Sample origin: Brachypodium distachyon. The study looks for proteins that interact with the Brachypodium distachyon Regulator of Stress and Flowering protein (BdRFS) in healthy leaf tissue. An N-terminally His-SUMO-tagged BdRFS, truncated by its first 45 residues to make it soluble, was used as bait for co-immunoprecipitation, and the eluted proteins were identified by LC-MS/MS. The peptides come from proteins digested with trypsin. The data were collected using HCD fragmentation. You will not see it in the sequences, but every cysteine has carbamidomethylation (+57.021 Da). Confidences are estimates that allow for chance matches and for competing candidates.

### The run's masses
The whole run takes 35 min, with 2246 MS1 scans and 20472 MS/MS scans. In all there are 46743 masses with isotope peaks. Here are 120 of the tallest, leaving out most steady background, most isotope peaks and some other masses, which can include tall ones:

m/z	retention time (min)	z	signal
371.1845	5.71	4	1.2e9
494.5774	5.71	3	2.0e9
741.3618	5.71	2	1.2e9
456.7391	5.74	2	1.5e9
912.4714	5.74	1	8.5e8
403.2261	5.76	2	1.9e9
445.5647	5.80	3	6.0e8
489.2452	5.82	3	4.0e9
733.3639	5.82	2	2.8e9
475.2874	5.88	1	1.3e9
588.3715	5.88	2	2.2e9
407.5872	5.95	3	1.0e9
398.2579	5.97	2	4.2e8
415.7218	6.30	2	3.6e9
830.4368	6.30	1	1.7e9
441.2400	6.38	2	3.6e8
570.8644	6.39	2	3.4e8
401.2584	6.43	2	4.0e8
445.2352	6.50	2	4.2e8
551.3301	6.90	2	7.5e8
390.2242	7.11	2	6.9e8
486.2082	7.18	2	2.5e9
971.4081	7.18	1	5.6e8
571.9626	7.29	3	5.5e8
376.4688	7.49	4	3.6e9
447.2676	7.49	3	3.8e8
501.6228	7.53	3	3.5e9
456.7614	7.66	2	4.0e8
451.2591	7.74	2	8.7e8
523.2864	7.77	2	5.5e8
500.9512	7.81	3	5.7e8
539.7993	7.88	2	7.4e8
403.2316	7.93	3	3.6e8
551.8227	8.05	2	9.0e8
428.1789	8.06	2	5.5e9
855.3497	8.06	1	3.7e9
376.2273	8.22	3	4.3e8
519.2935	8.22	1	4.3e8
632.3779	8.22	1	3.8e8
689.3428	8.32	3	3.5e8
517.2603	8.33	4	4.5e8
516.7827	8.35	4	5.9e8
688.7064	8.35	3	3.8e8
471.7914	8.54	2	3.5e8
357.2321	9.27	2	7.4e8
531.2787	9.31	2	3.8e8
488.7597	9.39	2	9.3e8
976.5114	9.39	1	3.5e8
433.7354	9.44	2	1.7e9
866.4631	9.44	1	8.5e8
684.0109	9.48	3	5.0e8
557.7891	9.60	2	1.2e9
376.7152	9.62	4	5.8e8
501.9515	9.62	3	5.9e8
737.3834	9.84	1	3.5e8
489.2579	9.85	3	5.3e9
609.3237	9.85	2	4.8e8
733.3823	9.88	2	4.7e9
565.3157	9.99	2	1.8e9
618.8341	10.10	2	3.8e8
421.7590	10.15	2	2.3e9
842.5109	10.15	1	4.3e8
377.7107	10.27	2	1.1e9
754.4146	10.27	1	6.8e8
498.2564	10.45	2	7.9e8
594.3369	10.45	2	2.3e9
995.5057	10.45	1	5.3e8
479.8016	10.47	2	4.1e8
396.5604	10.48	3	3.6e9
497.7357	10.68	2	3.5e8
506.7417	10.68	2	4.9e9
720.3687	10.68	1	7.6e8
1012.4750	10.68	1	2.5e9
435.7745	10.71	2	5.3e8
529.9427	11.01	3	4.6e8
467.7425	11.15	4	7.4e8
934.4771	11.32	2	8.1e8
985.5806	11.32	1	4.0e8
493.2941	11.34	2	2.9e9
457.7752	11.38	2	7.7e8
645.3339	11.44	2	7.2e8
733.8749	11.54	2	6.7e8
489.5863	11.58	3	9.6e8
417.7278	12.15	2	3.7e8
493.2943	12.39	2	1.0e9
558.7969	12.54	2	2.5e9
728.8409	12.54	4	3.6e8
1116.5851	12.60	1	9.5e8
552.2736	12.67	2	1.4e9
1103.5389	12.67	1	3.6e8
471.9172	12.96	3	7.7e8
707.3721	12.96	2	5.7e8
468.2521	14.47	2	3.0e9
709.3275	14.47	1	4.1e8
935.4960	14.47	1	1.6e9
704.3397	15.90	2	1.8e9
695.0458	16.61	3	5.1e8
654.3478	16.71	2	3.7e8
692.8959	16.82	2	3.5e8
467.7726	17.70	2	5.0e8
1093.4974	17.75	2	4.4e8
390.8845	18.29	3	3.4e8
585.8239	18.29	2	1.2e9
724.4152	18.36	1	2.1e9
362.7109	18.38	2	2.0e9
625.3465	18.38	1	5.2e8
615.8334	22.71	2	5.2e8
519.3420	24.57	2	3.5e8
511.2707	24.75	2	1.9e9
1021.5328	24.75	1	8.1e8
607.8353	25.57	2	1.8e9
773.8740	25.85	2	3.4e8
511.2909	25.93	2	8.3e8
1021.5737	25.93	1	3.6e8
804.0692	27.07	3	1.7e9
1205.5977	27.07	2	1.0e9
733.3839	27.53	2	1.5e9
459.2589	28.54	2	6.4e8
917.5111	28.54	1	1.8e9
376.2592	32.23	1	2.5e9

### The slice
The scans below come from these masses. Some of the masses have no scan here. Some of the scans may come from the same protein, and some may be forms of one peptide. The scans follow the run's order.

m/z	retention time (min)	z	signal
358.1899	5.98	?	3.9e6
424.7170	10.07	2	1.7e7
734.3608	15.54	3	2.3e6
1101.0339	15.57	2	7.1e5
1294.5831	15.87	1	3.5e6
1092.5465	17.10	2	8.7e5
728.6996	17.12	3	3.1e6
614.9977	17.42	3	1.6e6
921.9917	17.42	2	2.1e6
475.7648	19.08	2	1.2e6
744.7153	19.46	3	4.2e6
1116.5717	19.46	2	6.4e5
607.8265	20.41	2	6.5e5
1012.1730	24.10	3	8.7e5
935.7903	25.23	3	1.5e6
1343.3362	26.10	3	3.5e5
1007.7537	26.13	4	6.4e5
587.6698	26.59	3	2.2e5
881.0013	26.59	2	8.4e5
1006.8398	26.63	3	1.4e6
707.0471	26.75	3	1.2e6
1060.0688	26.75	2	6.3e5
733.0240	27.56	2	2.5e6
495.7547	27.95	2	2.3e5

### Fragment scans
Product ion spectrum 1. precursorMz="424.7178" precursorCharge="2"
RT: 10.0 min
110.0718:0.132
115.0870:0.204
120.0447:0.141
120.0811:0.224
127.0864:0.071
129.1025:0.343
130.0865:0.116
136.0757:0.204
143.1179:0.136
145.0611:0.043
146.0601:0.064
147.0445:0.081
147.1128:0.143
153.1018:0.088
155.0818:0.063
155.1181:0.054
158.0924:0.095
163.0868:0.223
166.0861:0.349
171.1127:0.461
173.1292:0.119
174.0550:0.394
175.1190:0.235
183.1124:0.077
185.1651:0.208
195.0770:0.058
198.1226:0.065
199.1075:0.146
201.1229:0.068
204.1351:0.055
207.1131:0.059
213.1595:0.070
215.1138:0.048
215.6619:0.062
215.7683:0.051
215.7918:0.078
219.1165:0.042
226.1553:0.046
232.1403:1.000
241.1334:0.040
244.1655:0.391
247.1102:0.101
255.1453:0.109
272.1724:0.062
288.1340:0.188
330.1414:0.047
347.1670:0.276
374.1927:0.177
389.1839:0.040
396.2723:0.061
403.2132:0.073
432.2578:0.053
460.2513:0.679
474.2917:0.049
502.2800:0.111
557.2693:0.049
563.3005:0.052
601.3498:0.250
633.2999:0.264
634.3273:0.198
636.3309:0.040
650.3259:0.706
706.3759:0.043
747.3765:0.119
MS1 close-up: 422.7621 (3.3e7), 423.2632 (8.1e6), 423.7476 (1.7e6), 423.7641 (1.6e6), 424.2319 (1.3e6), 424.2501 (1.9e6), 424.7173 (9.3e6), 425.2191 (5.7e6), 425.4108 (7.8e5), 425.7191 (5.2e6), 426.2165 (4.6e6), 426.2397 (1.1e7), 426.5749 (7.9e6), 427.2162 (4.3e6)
Assignments:
m/z 175.1190: y1
m/z 232.1403: y2
m/z 347.1670: y3
m/z 460.2513: y4
m/z 650.3259: y5
m/z 747.3765: y6
m/z 374.1927: y6++
m/z 199.1075: b2
m/z 389.1839: b3
m/z 158.0924: y1-NH3
m/z 215.1138: y2-NH3
m/z 330.1414: y3-NH3
m/z 633.2999: y5-NH3
m/z 171.1127: a2
m/z 288.1340: int PW[Trp->Kynurenin]
Leading candidate: TPW[Trp->Kynurenin]LDGR (confidence 90%)

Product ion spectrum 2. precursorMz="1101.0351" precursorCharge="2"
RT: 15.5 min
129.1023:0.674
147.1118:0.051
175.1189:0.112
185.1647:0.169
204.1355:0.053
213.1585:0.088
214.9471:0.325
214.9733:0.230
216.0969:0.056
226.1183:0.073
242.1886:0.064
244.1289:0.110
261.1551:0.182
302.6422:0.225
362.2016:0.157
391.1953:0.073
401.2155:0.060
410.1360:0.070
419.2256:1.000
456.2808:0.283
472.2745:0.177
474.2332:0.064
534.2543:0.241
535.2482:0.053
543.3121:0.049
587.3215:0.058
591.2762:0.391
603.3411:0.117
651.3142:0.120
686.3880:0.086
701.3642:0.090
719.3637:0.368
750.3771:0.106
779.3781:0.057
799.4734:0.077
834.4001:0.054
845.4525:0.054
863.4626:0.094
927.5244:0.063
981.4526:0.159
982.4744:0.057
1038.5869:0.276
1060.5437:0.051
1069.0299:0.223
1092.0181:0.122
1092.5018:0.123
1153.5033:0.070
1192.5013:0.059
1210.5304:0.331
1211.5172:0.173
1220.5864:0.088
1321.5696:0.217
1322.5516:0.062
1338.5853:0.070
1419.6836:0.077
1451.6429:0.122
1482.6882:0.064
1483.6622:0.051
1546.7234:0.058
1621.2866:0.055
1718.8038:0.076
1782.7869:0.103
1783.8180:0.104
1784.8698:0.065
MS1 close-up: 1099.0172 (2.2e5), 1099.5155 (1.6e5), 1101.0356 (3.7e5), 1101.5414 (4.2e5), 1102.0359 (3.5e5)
Assignments:
m/z 147.1118: y1
m/z 204.1355: y2
m/z 261.1551: y3
m/z 362.2016: y4
m/z 419.2256: y5
m/z 534.2543: y6
m/z 591.2762: y7
m/z 719.3637: y8
m/z 834.4001: y9
m/z 981.4526: y10
m/z 1153.5033: y12
m/z 1210.5304: y13
m/z 1338.5853: y14
m/z 213.1585: b2
m/z 456.2808: b4
m/z 603.3411: b5
m/z 750.3771: b6
m/z 863.4626: b7
m/z 1220.5864: b11
m/z 1482.6882: b13
m/z 129.1023: y1-H2O
m/z 244.1289: y3-NH3
m/z 401.2155: y5-H2O
m/z 701.3642: y8-H2O
m/z 1192.5013: y13-H2O
m/z 1321.5696: y14-NH3
m/z 686.3880: b6-CH4SO
m/z 845.4525: b7-H2O
m/z 927.5244: b8-CH4SO
m/z 185.1647: a2
m/z 1069.0299: precursor-CH4SO++
m/z 1092.0181: precursor-H2O++
m/z 1092.5018: precursor-NH3++
m/z 216.0969: int GTG
m/z 391.1953: int KDF
m/z 410.1360: int DFM[Oxidation]
Leading candidate: VIKDFM[Oxidation]IQGGDFDKGN[Deamidated]GTGGK (confidence 99%)

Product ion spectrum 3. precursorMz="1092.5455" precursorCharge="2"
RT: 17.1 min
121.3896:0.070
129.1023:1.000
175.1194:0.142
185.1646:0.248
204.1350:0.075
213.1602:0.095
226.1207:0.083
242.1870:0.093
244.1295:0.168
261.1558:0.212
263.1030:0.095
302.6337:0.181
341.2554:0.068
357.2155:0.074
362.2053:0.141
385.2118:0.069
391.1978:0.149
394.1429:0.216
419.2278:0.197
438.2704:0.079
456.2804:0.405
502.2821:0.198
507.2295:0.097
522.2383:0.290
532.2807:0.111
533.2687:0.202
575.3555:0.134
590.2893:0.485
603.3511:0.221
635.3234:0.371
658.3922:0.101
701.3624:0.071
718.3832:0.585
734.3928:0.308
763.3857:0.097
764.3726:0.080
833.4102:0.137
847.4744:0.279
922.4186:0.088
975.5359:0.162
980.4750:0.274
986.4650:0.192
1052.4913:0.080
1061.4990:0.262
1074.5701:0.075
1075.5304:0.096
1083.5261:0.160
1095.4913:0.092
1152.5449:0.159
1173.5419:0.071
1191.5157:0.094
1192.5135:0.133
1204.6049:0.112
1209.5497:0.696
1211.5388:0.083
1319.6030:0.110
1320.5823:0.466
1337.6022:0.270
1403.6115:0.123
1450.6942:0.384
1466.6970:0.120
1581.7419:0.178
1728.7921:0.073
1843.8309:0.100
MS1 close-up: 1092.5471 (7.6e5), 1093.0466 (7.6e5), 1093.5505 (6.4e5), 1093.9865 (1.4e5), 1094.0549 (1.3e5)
Relative to scan 2, the neutral mass is about 16.98 Da lighter. The peaks in common include that scan's b2, b4, b5, y2, y3, y4 and y5.
Assignments:
m/z 204.1350: y2
m/z 261.1558: y3
m/z 362.2053: y4
m/z 419.2278: y5
m/z 533.2687: y6
m/z 590.2893: y7
m/z 718.3832: y8
m/z 833.4102: y9
m/z 980.4750: y10
m/z 1209.5497: y13
m/z 1337.6022: y14
m/z 1450.6942: y15
m/z 1581.7419: y16
m/z 1728.7921: y17
m/z 1843.8309: y18
m/z 922.4186: y18++
m/z 986.4650: y19++
m/z 213.1602: b2
m/z 341.2554: b3
m/z 456.2804: b4
m/z 603.3511: b5
m/z 734.3928: b6
m/z 847.4744: b7
m/z 975.5359: b8
m/z 1204.6049: b11
m/z 1466.6970: b13
m/z 129.1023: y1-H2O
m/z 244.1295: y3-NH3
m/z 701.3624: y8-NH3
m/z 1192.5135: y13-NH3
m/z 1319.6030: y14-H2O
m/z 1320.5823: y14-NH3
m/z 438.2704: b4-H2O
m/z 185.1646: a2
m/z 575.3555: a5
m/z 1083.5261: precursor-H2O++
m/z 242.1870: int IK
m/z 263.1030: int DF
m/z 357.2155: int IKD
m/z 391.1978: int KDF
m/z 394.1429: int DFM
m/z 507.2295: int DFMI
m/z 522.2383: int KDFM
Leading candidate: VIKDFMIQGGDFDKGNGTGGK (confidence 99%)

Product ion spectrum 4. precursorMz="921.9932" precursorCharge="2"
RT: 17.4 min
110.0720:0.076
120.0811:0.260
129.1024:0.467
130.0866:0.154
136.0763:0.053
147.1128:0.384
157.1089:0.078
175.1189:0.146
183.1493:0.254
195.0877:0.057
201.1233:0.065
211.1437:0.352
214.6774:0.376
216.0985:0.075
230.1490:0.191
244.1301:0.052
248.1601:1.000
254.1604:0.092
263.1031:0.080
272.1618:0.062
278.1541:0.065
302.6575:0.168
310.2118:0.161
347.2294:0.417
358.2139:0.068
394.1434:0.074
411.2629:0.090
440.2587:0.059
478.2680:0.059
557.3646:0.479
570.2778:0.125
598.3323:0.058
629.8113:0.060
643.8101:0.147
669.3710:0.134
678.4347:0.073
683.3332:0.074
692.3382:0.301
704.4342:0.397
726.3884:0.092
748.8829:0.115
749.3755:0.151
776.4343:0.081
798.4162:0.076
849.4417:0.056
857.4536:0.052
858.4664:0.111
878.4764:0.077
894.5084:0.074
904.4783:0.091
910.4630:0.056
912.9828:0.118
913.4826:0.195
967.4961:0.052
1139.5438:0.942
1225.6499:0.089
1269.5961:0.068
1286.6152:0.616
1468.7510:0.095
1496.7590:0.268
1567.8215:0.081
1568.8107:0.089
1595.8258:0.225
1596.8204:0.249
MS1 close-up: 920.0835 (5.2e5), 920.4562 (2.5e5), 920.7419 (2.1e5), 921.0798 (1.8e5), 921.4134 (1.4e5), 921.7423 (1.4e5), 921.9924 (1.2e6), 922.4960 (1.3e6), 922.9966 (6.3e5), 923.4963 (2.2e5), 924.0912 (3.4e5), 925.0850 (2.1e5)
Assignments:
m/z 147.1128: y1
m/z 248.1601: y2
m/z 347.2294: y3
m/z 557.3646: y5
m/z 704.4342: y6
m/z 254.1604: b2
m/z 440.2587: b4
m/z 598.3323: b6
m/z 669.3710: b7
m/z 726.3884: b8
m/z 910.4630: b10
m/z 967.4961: b11
m/z 1139.5438: b13
m/z 570.2778: b13++
m/z 1286.6152: b14
m/z 643.8101: b14++
m/z 692.3382: b15++
m/z 1496.7590: b16
m/z 748.8829: b16++
m/z 1595.8258: b17
m/z 798.4162: b17++
m/z 129.1024: y1-H2O
m/z 130.0866: y1-NH3
m/z 230.1490: y2-H2O
m/z 858.4664: y8-H2O
m/z 1269.5961: b14-NH3
m/z 683.3332: b15-H2O++
m/z 1468.7510: a16
m/z 1567.8215: a17
m/z 912.9828: precursor-H2O++
m/z 913.4826: precursor-NH3++
m/z 183.1493: int PL-CO
m/z 201.1233: int VT
m/z 211.1437: int PL
m/z 244.1301: int SVG
m/z 263.1031: int DF
m/z 310.2118: int PLV
m/z 358.2139: int FPL
m/z 411.2629: int PLVT
m/z 120.0811: imm. F
m/z 1596.8204: b17 13C
Leading candidate: RPSVGTAGPSGGDFPLVTK (confidence 99%)

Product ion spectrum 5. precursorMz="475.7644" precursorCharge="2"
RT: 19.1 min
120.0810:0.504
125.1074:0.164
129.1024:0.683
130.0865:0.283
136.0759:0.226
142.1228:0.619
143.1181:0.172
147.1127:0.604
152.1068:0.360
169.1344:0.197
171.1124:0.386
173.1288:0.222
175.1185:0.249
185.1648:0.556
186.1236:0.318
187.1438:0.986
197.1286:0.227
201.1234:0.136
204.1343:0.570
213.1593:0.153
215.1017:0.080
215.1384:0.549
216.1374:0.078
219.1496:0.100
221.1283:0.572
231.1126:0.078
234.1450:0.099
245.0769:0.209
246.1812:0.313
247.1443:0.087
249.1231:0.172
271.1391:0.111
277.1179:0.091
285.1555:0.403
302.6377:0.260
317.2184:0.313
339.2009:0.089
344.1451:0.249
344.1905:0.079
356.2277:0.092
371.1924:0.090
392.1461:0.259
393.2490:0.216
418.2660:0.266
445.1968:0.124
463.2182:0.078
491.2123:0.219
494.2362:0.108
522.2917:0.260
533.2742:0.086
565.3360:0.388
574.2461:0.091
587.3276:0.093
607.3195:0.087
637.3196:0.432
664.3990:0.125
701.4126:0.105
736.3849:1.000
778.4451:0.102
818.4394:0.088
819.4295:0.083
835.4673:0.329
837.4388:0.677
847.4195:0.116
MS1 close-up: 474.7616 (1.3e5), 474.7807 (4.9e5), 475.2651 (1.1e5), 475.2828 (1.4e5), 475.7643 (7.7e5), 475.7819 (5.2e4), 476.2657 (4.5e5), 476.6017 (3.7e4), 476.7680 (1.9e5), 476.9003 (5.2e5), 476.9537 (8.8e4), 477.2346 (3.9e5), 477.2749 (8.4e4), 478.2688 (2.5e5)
Assignments:
m/z 147.1127: y1
m/z 246.1812: y2
m/z 393.2490: y3
m/z 522.2917: y4
m/z 637.3196: y5
m/z 736.3849: y6
m/z 837.4388: y7
m/z 215.1384: b2
m/z 129.1024: y1-H2O
m/z 130.0865: y1-NH3
m/z 819.4295: y7-H2O
m/z 197.1286: b2-H2O
m/z 187.1438: a2
m/z 344.1451: int VDE
m/z 392.1461: int DEF
m/z 491.2123: int VDEF
m/z 120.0810: imm. F
Leading candidate: LTVDEFVK (confidence 99%)

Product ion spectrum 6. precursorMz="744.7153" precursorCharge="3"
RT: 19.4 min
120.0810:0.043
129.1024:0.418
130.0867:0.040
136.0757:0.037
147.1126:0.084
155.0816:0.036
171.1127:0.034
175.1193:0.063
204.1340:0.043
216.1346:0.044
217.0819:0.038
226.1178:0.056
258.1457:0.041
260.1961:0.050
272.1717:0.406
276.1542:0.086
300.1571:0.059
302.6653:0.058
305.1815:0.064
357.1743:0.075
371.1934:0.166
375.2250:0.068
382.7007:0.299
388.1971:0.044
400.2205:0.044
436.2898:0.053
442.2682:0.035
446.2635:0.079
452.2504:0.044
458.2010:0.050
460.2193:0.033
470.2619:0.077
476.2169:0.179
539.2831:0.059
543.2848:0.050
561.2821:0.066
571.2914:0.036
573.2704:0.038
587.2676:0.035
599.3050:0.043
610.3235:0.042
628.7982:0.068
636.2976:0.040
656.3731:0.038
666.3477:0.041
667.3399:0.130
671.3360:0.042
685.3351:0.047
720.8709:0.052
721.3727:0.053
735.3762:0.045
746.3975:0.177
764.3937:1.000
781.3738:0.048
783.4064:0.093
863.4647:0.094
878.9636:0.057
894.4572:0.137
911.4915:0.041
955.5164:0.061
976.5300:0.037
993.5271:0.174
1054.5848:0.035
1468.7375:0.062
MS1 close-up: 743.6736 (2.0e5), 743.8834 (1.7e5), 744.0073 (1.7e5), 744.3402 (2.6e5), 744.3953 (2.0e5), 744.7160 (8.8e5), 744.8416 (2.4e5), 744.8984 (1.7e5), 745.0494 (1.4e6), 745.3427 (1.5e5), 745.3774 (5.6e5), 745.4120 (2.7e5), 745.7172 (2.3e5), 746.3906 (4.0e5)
Assignments:
m/z 147.1126: y1
m/z 204.1340: y2
m/z 305.1815: y3
m/z 452.2504: y4
m/z 539.2831: y5
m/z 610.3235: y6
m/z 667.3399: y7
m/z 764.3937: y8
m/z 382.7007: y8++
m/z 863.4647: y9
m/z 878.9636: y17++
m/z 216.1346: b2
m/z 476.2169: b4
m/z 573.2704: b5
m/z 783.4064: b7
m/z 628.7982: b11++
m/z 685.3351: b12++
m/z 1468.7375: b13
m/z 129.1024: y1-H2O
m/z 130.0867: y1-NH3
m/z 458.2010: b4-H2O
m/z 155.0816: int PG
m/z 217.0819: int SE
m/z 226.1178: int PGA
m/z 436.2898: int PPLK
m/z 460.2193: int PGASF
m/z 666.3477: int PPLKDD
m/z 120.0810: imm. F
Leading candidate: KSEMPPLKDDDLVPGASFTGK (confidence 99%)

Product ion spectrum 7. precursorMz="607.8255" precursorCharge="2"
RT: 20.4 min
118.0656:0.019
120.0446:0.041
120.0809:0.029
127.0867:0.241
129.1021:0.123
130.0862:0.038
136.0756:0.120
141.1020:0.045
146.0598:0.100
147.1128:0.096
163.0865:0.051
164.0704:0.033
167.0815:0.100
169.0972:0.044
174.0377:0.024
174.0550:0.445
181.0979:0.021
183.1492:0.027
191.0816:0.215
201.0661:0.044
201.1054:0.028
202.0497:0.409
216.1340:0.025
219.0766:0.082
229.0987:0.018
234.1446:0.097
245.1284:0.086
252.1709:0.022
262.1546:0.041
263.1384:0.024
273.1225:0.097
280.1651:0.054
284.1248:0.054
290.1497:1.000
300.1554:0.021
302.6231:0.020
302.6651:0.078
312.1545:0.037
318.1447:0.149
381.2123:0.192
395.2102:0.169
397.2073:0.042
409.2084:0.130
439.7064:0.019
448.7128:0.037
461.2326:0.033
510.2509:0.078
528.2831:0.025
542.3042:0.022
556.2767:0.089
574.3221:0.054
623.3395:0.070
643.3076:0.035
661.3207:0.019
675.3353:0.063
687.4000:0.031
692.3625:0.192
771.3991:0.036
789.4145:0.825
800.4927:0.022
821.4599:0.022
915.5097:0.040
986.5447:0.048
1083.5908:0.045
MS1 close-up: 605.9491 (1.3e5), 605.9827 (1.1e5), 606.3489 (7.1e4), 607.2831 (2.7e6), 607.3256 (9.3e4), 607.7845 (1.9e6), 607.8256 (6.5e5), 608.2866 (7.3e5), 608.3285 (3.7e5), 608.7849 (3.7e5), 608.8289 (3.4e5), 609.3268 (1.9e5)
Assignments:
m/z 147.1128: y1
m/z 461.2326: y4
m/z 574.3221: y5
m/z 687.4000: y6
m/z 800.4927: y7
m/z 915.5097: y8
m/z 986.5447: y9
m/z 1083.5908: y10
m/z 542.3042: y10++
m/z 229.0987: b2
m/z 129.1021: y1-H2O
m/z 130.0862: y1-NH3
m/z 201.1054: a2
Leading candidate: MPADLIINAEK (confidence 90%)

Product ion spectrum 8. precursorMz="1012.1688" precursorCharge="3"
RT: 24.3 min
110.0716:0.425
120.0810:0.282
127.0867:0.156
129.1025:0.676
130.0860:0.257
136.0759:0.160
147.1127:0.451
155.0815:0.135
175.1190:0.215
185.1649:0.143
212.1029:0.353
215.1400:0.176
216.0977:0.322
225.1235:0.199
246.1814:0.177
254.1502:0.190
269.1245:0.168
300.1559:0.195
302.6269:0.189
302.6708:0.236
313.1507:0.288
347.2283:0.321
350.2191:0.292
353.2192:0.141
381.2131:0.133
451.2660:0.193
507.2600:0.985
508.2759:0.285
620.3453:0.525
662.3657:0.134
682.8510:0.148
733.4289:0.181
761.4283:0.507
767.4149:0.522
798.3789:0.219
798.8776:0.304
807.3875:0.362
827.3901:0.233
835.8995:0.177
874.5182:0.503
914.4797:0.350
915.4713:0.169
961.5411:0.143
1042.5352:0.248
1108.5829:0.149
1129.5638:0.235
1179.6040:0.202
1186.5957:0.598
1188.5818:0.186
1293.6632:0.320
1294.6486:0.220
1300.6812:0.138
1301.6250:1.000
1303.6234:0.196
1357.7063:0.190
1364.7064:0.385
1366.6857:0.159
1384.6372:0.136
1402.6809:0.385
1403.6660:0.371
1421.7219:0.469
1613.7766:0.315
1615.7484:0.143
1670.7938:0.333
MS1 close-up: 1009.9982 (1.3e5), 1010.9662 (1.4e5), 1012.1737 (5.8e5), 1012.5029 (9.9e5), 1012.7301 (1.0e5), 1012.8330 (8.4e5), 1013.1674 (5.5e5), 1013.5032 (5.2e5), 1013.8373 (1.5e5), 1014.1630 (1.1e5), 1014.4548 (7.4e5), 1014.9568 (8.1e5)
Assignments:
m/z 147.1127: y1
m/z 246.1814: y2
m/z 347.2283: y3
m/z 507.2600: y4
m/z 620.3453: y5
m/z 767.4149: y6
m/z 914.4797: y7
m/z 1042.5352: y8
m/z 1129.5638: y9
m/z 1186.5957: y10
m/z 1301.6250: y11
m/z 1402.6809: y12
m/z 1613.7766: y14
m/z 807.3875: y14++
m/z 1670.7938: y15
m/z 835.8995: y15++
m/z 350.2191: b3
m/z 451.2660: b4
m/z 662.3657: b7
m/z 761.4283: b8
m/z 381.2131: b8++
m/z 874.5182: b9
m/z 961.5411: b10
m/z 1108.5829: b11
m/z 1179.6040: b12
m/z 1293.6632: b13
m/z 1364.7064: b14
m/z 682.8510: b14++
m/z 1421.7219: b15
m/z 129.1025: y1-H2O
m/z 130.0860: y1-NH3
m/z 1384.6372: y12-H2O
m/z 798.3789: y14-H2O++
m/z 798.8776: y14-NH3++
m/z 827.3901: y15-NH3++
m/z 185.1649: a2
m/z 127.0867: int GP-CO
m/z 155.0815: int GP
m/z 212.1029: int PN
m/z 216.0977: int NT
m/z 254.1502: int PGV
m/z 269.1245: int GPN
m/z 313.1507: int PNT
m/z 110.0716: imm. H
m/z 120.0810: imm. F
Leading candidate: LVHTGPGVLSM[Oxidation]ANAGPNTN[Deamidated]GSQFFICTVK (confidence 98%)

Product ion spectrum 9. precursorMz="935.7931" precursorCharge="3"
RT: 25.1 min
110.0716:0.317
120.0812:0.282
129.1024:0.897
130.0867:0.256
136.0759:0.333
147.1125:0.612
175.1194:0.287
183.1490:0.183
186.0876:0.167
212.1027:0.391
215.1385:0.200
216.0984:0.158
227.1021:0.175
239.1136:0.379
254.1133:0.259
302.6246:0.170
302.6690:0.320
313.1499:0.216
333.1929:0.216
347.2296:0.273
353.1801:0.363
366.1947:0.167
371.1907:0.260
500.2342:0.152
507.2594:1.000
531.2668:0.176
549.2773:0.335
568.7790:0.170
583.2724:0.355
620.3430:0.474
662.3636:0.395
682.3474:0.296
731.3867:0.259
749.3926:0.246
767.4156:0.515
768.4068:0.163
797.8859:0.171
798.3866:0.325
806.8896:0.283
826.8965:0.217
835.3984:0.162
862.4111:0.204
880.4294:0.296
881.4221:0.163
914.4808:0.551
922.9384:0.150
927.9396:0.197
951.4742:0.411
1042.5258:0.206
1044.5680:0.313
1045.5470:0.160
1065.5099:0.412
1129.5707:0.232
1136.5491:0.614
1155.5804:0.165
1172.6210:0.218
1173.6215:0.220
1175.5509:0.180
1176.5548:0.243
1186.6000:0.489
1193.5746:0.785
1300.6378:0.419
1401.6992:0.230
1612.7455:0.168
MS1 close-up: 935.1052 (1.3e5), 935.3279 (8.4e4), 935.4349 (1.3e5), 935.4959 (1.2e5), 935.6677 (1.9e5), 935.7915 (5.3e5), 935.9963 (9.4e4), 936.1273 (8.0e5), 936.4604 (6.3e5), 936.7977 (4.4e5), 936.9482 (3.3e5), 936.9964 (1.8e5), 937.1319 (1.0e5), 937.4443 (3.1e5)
Against scan 8, this peptide measures about 229.13 Da lighter. Recurring here: that scan's y3, y4, y5, y6, y7, y8, y9 and y10.
Assignments:
m/z 147.1125: y1
m/z 347.2296: y3
m/z 507.2594: y4
m/z 620.3430: y5
m/z 767.4156: y6
m/z 914.4808: y7
m/z 1042.5258: y8
m/z 1129.5707: y9
m/z 1186.6000: y10
m/z 1300.6378: y11
m/z 1401.6992: y12
m/z 806.8896: y14++
m/z 835.3984: y15++
m/z 927.9396: y17++
m/z 239.1136: b2
m/z 549.2773: b6
m/z 662.3636: b7
m/z 749.3926: b8
m/z 880.4294: b9
m/z 951.4742: b10
m/z 1065.5099: b11
m/z 1136.5491: b12
m/z 568.7790: b12++
m/z 1193.5746: b13
m/z 129.1024: y1-H2O
m/z 130.0867: y1-NH3
m/z 797.8859: y14-H2O++
m/z 798.3866: y14-NH3++
m/z 826.8965: y15-NH3++
m/z 531.2668: b6-H2O
m/z 731.3867: b8-H2O
m/z 366.1947: b8-H2O++
m/z 862.4111: b9-H2O
m/z 1175.5509: b13-H2O
m/z 1176.5548: b13-NH3
m/z 186.0876: int AN
m/z 212.1027: int PN
m/z 216.0984: int NT
m/z 313.1499: int PNT
m/z 110.0716: imm. H
m/z 120.0812: imm. F
Leading candidate: HTGPGVLSMANAGPNTNGSQFFICTVK (confidence 99%)

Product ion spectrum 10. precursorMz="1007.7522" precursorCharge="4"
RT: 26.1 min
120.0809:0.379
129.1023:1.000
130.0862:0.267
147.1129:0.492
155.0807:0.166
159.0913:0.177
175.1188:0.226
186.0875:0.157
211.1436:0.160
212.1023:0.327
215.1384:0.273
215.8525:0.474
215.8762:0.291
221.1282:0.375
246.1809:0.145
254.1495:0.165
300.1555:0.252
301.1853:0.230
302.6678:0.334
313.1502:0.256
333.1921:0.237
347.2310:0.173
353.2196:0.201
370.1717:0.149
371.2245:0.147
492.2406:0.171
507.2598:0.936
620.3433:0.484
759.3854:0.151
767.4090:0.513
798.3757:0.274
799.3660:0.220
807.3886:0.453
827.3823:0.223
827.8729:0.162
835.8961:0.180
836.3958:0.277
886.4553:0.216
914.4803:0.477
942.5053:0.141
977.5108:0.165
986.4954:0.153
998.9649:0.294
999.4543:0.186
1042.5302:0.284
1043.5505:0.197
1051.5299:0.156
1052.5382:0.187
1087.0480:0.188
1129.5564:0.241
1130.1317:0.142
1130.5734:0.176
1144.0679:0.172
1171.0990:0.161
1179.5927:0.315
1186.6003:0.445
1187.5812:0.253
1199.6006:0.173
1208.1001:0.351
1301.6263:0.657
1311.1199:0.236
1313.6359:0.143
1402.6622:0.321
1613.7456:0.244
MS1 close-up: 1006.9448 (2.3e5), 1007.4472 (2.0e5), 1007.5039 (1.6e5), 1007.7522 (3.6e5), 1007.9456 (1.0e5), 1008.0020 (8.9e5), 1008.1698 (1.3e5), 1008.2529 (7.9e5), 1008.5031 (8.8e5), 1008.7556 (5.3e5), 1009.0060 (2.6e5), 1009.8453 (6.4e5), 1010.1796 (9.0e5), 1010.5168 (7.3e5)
Compared with scan 8, the neutral mass is about 993.50 Da heavier. Recurring here: that scan's y8, y9, y10, y11, y12, y14, y14++ and y15++. Moved by the same mass, divided by the ion's charge: that scan's b14++ to 1179.5927 (b22++ here).
Assignments:
m/z 147.1129: y1
m/z 246.1809: y2
m/z 347.2310: y3
m/z 507.2598: y4
m/z 620.3433: y5
m/z 767.4090: y6
m/z 914.4803: y7
m/z 1042.5302: y8
m/z 1129.5564: y9
m/z 1186.6003: y10
m/z 1301.6263: y11
m/z 1402.6622: y12
m/z 1613.7456: y14
m/z 807.3886: y14++
m/z 835.8961: y15++
m/z 492.2406: b4
m/z 759.3854: b13++
m/z 942.5053: b17++
m/z 1051.5299: b19++
m/z 1087.0480: b20++
m/z 1144.0679: b21++
m/z 1179.5927: b22++
m/z 1208.1001: b23++
m/z 1313.6359: b25++
m/z 129.1023: y1-H2O
m/z 130.0862: y1-NH3
m/z 798.3757: y14-H2O++
m/z 827.3823: y15-NH3++
m/z 977.5108: b18-NH3++
m/z 1171.0990: b22-NH3++
m/z 1199.6006: b23-NH3++
m/z 221.1282: a2
m/z 155.0807: int GP
m/z 186.0875: int AN
m/z 212.1023: int PN
m/z 254.1495: int PGV
m/z 313.1502: int PNT
m/z 370.1717: int GPNT
m/z 120.0809: imm. F
m/z 836.3958: y15++ 13C
Leading candidate: TFKDENFKLVHTGPGVLSMANAGPNTN[Deamidated]GSQFFICTVK (confidence 90%)

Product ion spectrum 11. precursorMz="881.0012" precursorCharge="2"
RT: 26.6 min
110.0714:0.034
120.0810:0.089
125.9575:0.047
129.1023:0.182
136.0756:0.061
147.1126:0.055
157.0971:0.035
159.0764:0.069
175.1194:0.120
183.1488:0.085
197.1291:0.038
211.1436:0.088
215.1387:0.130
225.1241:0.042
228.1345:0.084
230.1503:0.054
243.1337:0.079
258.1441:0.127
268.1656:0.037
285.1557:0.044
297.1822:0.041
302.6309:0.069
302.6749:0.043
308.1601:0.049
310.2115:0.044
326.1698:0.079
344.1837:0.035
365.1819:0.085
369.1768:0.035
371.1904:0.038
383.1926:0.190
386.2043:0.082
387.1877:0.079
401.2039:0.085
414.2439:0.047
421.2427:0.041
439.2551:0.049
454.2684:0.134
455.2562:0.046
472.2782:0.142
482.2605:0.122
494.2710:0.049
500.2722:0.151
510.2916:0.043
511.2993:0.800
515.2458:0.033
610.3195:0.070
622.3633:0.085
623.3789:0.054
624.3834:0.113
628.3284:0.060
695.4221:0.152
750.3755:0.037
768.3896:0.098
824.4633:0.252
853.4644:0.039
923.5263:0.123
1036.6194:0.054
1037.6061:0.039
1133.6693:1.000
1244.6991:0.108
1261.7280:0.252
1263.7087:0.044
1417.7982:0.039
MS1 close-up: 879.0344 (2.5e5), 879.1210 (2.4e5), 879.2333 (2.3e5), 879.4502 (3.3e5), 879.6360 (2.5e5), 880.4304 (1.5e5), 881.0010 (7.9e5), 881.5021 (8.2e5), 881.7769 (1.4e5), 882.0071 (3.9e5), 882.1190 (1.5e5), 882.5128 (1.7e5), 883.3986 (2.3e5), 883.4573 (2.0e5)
Assignments:
m/z 175.1194: y1
m/z 414.2439: y4
m/z 511.2993: y5
m/z 624.3834: y6
m/z 695.4221: y7
m/z 824.4633: y8
m/z 923.5263: y9
m/z 1036.6194: y10
m/z 1133.6693: y11
m/z 1261.7280: y12
m/z 243.1337: b2
m/z 344.1837: b3
m/z 401.2039: b4
m/z 500.2722: b5
m/z 628.3284: b6
m/z 494.2710: y5-NH3
m/z 1244.6991: y12-NH3
m/z 622.3633: y12-H2O++
m/z 225.1241: b2-H2O
m/z 326.1698: b3-H2O
m/z 383.1926: b4-H2O
m/z 482.2605: b5-H2O
m/z 610.3195: b6-H2O
m/z 215.1387: a2
m/z 472.2782: a5
m/z 129.1023: int GV-CO
m/z 157.0971: int GV
m/z 159.0764: int TG
m/z 183.1488: int PL-CO
m/z 211.1436: int PL
m/z 228.1345: int VQ
m/z 258.1441: int TGV
m/z 285.1557: int GVQ
m/z 310.2115: int PLV
m/z 386.2043: int TGVQ
m/z 439.2551: int PLVE
m/z 510.2916: int PLVEA
m/z 623.3789: int PLVEAL
Leading candidate: ELTGVQPLVEALPPAAR (confidence 99%)

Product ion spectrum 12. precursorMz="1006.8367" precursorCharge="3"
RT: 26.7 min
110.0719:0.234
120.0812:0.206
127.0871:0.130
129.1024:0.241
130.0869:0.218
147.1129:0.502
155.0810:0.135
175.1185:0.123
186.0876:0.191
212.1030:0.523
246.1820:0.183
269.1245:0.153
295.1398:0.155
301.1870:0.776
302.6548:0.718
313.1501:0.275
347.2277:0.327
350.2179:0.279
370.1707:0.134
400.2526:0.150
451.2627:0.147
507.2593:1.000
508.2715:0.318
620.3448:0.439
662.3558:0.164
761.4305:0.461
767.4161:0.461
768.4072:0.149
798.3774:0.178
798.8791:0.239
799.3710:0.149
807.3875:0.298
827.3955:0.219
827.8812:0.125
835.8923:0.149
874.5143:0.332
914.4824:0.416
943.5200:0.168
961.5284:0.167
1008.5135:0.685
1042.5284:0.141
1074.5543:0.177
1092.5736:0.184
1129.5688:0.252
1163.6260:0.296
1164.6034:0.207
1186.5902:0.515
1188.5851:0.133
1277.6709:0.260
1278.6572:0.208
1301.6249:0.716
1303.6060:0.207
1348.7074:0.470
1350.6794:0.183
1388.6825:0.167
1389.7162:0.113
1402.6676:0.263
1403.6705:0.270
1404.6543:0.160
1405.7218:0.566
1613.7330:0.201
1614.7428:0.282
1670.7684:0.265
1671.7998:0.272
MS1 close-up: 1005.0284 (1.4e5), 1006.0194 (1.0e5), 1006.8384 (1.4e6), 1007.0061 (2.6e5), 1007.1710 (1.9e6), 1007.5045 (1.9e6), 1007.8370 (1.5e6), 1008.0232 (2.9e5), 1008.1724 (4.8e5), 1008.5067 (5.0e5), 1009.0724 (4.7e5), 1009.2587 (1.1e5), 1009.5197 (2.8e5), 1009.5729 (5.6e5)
Compared with scan 8, this peptide measures about 16.00 Da lighter. Shared peaks include scan 8's y8, y9, y10, y11, y12, y14++, y15 and y15++. Shifted by that mass: that scan's b11 to 1092.5736, b12 to 1163.6260, b13 to 1277.6709, b14 to 1348.7074, b15 to 1405.7218.
Assignments:
m/z 147.1129: y1
m/z 246.1820: y2
m/z 347.2277: y3
m/z 507.2593: y4
m/z 620.3448: y5
m/z 767.4161: y6
m/z 914.4824: y7
m/z 1042.5284: y8
m/z 1129.5688: y9
m/z 1186.5902: y10
m/z 1301.6249: y11
m/z 1402.6676: y12
m/z 1613.7330: y14
m/z 807.3875: y14++
m/z 1670.7684: y15
m/z 835.8923: y15++
m/z 1403.6705: y27++
m/z 350.2179: b3
m/z 451.2627: b4
m/z 662.3558: b7
m/z 761.4305: b8
m/z 874.5143: b9
m/z 961.5284: b10
m/z 1092.5736: b11
m/z 1163.6260: b12
m/z 1277.6709: b13
m/z 1348.7074: b14
m/z 1405.7218: b15
m/z 129.1024: y1-H2O
m/z 130.0869: y1-NH3
m/z 798.3774: y14-H2O++
m/z 798.8791: y14-NH3++
m/z 827.3955: y15-NH3++
m/z 943.5200: b10-H2O
m/z 1388.6825: b15-NH3
m/z 127.0871: int GP-CO
m/z 155.0810: int GP
m/z 186.0876: int AN
m/z 212.1030: int PN
m/z 269.1245: int GPN
m/z 295.1398: int PNT-H2O
m/z 313.1501: int PNT
m/z 370.1707: int GPNT
m/z 110.0719: imm. H
m/z 120.0812: imm. F
m/z 1614.7428: y14 13C
Leading candidate: LVHTGPGVLSMANAGPNTN[Deamidated]GSQFFICTVK (confidence 99%)

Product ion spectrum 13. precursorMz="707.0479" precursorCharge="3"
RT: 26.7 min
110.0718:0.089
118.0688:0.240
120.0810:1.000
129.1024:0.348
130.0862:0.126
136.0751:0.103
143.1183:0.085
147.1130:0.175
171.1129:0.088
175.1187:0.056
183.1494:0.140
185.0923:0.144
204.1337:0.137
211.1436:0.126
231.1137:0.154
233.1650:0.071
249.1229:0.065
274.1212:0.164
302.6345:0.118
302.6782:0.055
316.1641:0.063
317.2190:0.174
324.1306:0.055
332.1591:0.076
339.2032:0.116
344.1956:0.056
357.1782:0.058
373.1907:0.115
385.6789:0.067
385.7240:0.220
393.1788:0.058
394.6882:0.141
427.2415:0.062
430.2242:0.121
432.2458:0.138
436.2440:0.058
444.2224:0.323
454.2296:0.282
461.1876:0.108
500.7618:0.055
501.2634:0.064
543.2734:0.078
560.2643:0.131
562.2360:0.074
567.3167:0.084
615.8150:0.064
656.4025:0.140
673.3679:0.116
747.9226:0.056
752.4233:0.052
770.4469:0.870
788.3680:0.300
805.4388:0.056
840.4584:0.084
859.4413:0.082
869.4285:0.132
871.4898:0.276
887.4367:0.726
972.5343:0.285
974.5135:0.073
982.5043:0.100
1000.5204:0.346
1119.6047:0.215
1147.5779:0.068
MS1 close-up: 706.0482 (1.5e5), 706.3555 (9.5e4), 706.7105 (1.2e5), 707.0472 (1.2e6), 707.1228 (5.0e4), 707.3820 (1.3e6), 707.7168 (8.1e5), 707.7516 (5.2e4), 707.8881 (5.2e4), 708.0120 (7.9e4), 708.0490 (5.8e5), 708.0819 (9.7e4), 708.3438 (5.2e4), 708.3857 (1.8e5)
Assignments:
m/z 147.1130: y1
m/z 204.1337: y2
m/z 317.2190: y3
m/z 432.2458: y4
m/z 770.4469: y7
m/z 385.7240: y7++
m/z 871.4898: y8
m/z 436.2440: y8++
m/z 972.5343: y9
m/z 1119.6047: y10
m/z 324.1306: b3
m/z 461.1876: b4
m/z 788.3680: b7
m/z 394.6882: b7++
m/z 887.4367: b8
m/z 444.2224: b8++
m/z 1000.5204: b9
m/z 500.7618: b9++
m/z 129.1024: y1-H2O
m/z 130.0862: y1-NH3
m/z 543.2734: y5-NH3
m/z 752.4233: y7-H2O
m/z 427.2415: y8-H2O++
m/z 385.6789: b7-H2O++
m/z 869.4285: b8-H2O
m/z 982.5043: b9-H2O
m/z 615.8150: b11-H2O++
m/z 859.4413: a8
m/z 143.1183: int LG-CO
m/z 171.1129: int LG
m/z 183.1494: int PI-CO
m/z 211.1436: int PI
m/z 231.1137: int FT-H2O
m/z 249.1229: int FT
m/z 339.2032: int PIQ
m/z 357.1782: int IQD
m/z 454.2296: int PIQD
m/z 567.3167: int PIQDL
m/z 110.0718: imm. H
m/z 120.0810: imm. F
m/z 501.2634: b9++ 13C
Leading candidate: EGHHVLDVIFTTPIQDLGK (confidence 99%)

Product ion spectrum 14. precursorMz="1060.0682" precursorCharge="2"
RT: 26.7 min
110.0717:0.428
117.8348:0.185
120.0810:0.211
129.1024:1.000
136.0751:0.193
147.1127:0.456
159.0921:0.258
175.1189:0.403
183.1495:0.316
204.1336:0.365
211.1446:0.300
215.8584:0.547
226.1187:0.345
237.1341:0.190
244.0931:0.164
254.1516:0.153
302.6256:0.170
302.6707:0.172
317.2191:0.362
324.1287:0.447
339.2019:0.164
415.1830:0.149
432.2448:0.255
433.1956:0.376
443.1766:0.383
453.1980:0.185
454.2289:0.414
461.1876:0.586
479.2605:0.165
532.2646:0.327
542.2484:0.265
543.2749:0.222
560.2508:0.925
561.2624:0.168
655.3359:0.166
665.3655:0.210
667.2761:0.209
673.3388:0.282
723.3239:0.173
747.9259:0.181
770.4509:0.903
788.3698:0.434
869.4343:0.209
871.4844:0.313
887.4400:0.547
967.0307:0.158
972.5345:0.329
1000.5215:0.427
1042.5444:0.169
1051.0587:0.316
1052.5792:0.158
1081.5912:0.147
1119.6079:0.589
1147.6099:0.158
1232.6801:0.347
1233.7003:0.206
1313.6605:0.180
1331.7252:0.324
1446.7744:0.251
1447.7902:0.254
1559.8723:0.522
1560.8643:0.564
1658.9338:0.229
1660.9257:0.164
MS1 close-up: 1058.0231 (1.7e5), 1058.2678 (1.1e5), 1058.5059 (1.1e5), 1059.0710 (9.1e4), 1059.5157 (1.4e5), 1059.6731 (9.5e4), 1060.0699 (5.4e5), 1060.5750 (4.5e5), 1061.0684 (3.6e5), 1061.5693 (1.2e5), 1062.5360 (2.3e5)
The same neutral mass as scan 13, in a different charge state and at about the same time. The peaks in common include scan 13's y1, y2, y3, y4, y7, y8, y9 and y10.
Assignments:
m/z 147.1127: y1
m/z 204.1336: y2
m/z 317.2191: y3
m/z 432.2448: y4
m/z 770.4509: y7
m/z 871.4844: y8
m/z 972.5345: y9
m/z 1119.6079: y10
m/z 1232.6801: y11
m/z 1446.7744: y13
m/z 1559.8723: y14
m/z 1658.9338: y15
m/z 967.0307: y17++
m/z 324.1287: b3
m/z 461.1876: b4
m/z 560.2508: b5
m/z 673.3388: b6
m/z 788.3698: b7
m/z 887.4400: b8
m/z 1000.5215: b9
m/z 1147.6099: b10
m/z 129.1024: y1-H2O
m/z 543.2749: y5-NH3
m/z 443.1766: b4-H2O
m/z 542.2484: b5-H2O
m/z 655.3359: b6-H2O
m/z 869.4343: b8-H2O
m/z 433.1956: a4
m/z 532.2646: a5
m/z 1051.0587: precursor-H2O++
m/z 183.1495: int PI-CO
m/z 211.1446: int PI
m/z 237.1341: int HV
m/z 244.0931: int QD
m/z 339.2019: int PIQ
m/z 454.2289: int PIQD
m/z 110.0717: imm. H
m/z 120.0810: imm. F
m/z 1447.7902: y13 13C
m/z 1560.8643: y14 13C
Leading candidate: EGHHVLDVIFTTPIQDLGK (confidence 99%)

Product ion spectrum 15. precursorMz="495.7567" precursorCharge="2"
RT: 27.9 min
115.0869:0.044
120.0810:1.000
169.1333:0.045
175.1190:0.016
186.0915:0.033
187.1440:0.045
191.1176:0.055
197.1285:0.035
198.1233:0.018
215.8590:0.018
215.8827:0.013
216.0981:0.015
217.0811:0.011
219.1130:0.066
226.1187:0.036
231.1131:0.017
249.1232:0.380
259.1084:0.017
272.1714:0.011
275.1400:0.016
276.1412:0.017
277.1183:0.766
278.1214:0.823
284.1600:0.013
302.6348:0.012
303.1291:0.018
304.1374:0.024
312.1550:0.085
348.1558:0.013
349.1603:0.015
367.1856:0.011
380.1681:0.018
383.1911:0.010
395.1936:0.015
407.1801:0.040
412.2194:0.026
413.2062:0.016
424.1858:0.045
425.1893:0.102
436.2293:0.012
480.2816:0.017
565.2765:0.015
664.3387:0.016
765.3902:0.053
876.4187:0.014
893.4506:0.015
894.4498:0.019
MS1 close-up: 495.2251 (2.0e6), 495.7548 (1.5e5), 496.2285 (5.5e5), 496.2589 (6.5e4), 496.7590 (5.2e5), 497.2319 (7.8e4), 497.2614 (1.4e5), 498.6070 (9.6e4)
Assignments:
m/z 175.1190: y1
m/z 436.2293: y3
m/z 565.2765: y4
m/z 664.3387: y5
m/z 765.3902: y6
m/z 383.1911: y6++
m/z 893.4506: y7
m/z 226.1187: b2
m/z 876.4187: y7-NH3
m/z 198.1233: a2
m/z 120.0810: imm. F
Leading candidate: PQTVENFR (confidence 85%)

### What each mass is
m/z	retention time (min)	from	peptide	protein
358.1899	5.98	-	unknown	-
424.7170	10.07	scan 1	TPW[Trp->Kynurenin]LDGR	Peptidyl-prolyl cis-trans isomerase (I1HN82)
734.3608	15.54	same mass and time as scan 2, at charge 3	VIKDFM[Oxidation]IQGGDFDKGN[Deamidated]GTGGK	Peptidyl-prolyl cis-trans isomerase (I1HN82)
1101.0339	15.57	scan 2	VIKDFM[Oxidation]IQGGDFDKGN[Deamidated]GTGGK	Peptidyl-prolyl cis-trans isomerase (I1HN82)
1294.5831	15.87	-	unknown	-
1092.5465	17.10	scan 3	VIKDFMIQGGDFDKGNGTGGK	Peptidyl-prolyl cis-trans isomerase (I1HN82)
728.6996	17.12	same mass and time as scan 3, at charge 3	VIKDFMIQGGDFDKGNGTGGK	Peptidyl-prolyl cis-trans isomerase (I1HN82)
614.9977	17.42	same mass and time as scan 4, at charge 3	RPSVGTAGPSGGDFPLVTK	ribose-5-phosphate isomerase (I1GMM6)
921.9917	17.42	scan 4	RPSVGTAGPSGGDFPLVTK	ribose-5-phosphate isomerase (I1GMM6)
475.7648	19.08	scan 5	LTVDEFVK	ribose-5-phosphate isomerase (I1GMM6)
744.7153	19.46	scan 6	KSEMPPLKDDDLVPGASFTGK	Elongation factor Ts, mitochondrial (I1HXX8)
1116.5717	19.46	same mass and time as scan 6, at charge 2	KSEMPPLKDDDLVPGASFTGK	Elongation factor Ts, mitochondrial (I1HXX8)
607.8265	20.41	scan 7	MPADLIINAEK	Chloroplast inner envelope protein (A0A2K2D016)
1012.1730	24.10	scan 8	LVHTGPGVLSM[Oxidation]ANAGPNTN[Deamidated]GSQFFICTVK	Peptidyl-prolyl cis-trans isomerase (I1HN82)
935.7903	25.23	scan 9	HTGPGVLSMANAGPNTNGSQFFICTVK	Peptidyl-prolyl cis-trans isomerase (I1HN82)
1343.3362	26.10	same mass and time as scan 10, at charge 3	TFKDENFKLVHTGPGVLSMANAGPNTN[Deamidated]GSQFFICTVK	Peptidyl-prolyl cis-trans isomerase (I1HN82)
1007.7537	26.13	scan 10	TFKDENFKLVHTGPGVLSMANAGPNTN[Deamidated]GSQFFICTVK	Peptidyl-prolyl cis-trans isomerase (I1HN82)
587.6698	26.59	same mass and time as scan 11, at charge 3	ELTGVQPLVEALPPAAR	Chloroplast inner envelope protein (A0A2K2D016)
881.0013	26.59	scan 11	ELTGVQPLVEALPPAAR	Chloroplast inner envelope protein (A0A2K2D016)
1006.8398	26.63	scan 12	LVHTGPGVLSMANAGPNTN[Deamidated]GSQFFICTVK	Peptidyl-prolyl cis-trans isomerase (I1HN82)
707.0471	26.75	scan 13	EGHHVLDVIFTTPIQDLGK	ribose-5-phosphate isomerase (I1GMM6)
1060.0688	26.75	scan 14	EGHHVLDVIFTTPIQDLGK	ribose-5-phosphate isomerase (I1GMM6)
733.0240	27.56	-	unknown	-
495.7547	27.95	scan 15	PQTVENFR	Peptidyl-prolyl cis-trans isomerase (I1HN82)

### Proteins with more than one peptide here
- Scans 1, 2, 3, 8, 9, 10, 12 and 15: 6 peptides of Peptidyl-prolyl cis-trans isomerase (LOC100840120, I1HN82). These scans cover residues 104-111, 130-150 and 156-199 of its 242 residues.
- Scans 4, 5, 13 and 14: 3 peptides of ribose-5-phosphate isomerase (LOC100828827, I1GMM6). These scans cover residues 63-70 and 221-258 of its 303 residues.
- Scans 7 and 11: 2 peptides of Chloroplast inner envelope protein (LOC104583675, A0A2K2D016). These scans cover residues 53-69 and 873-883 of its 998 residues.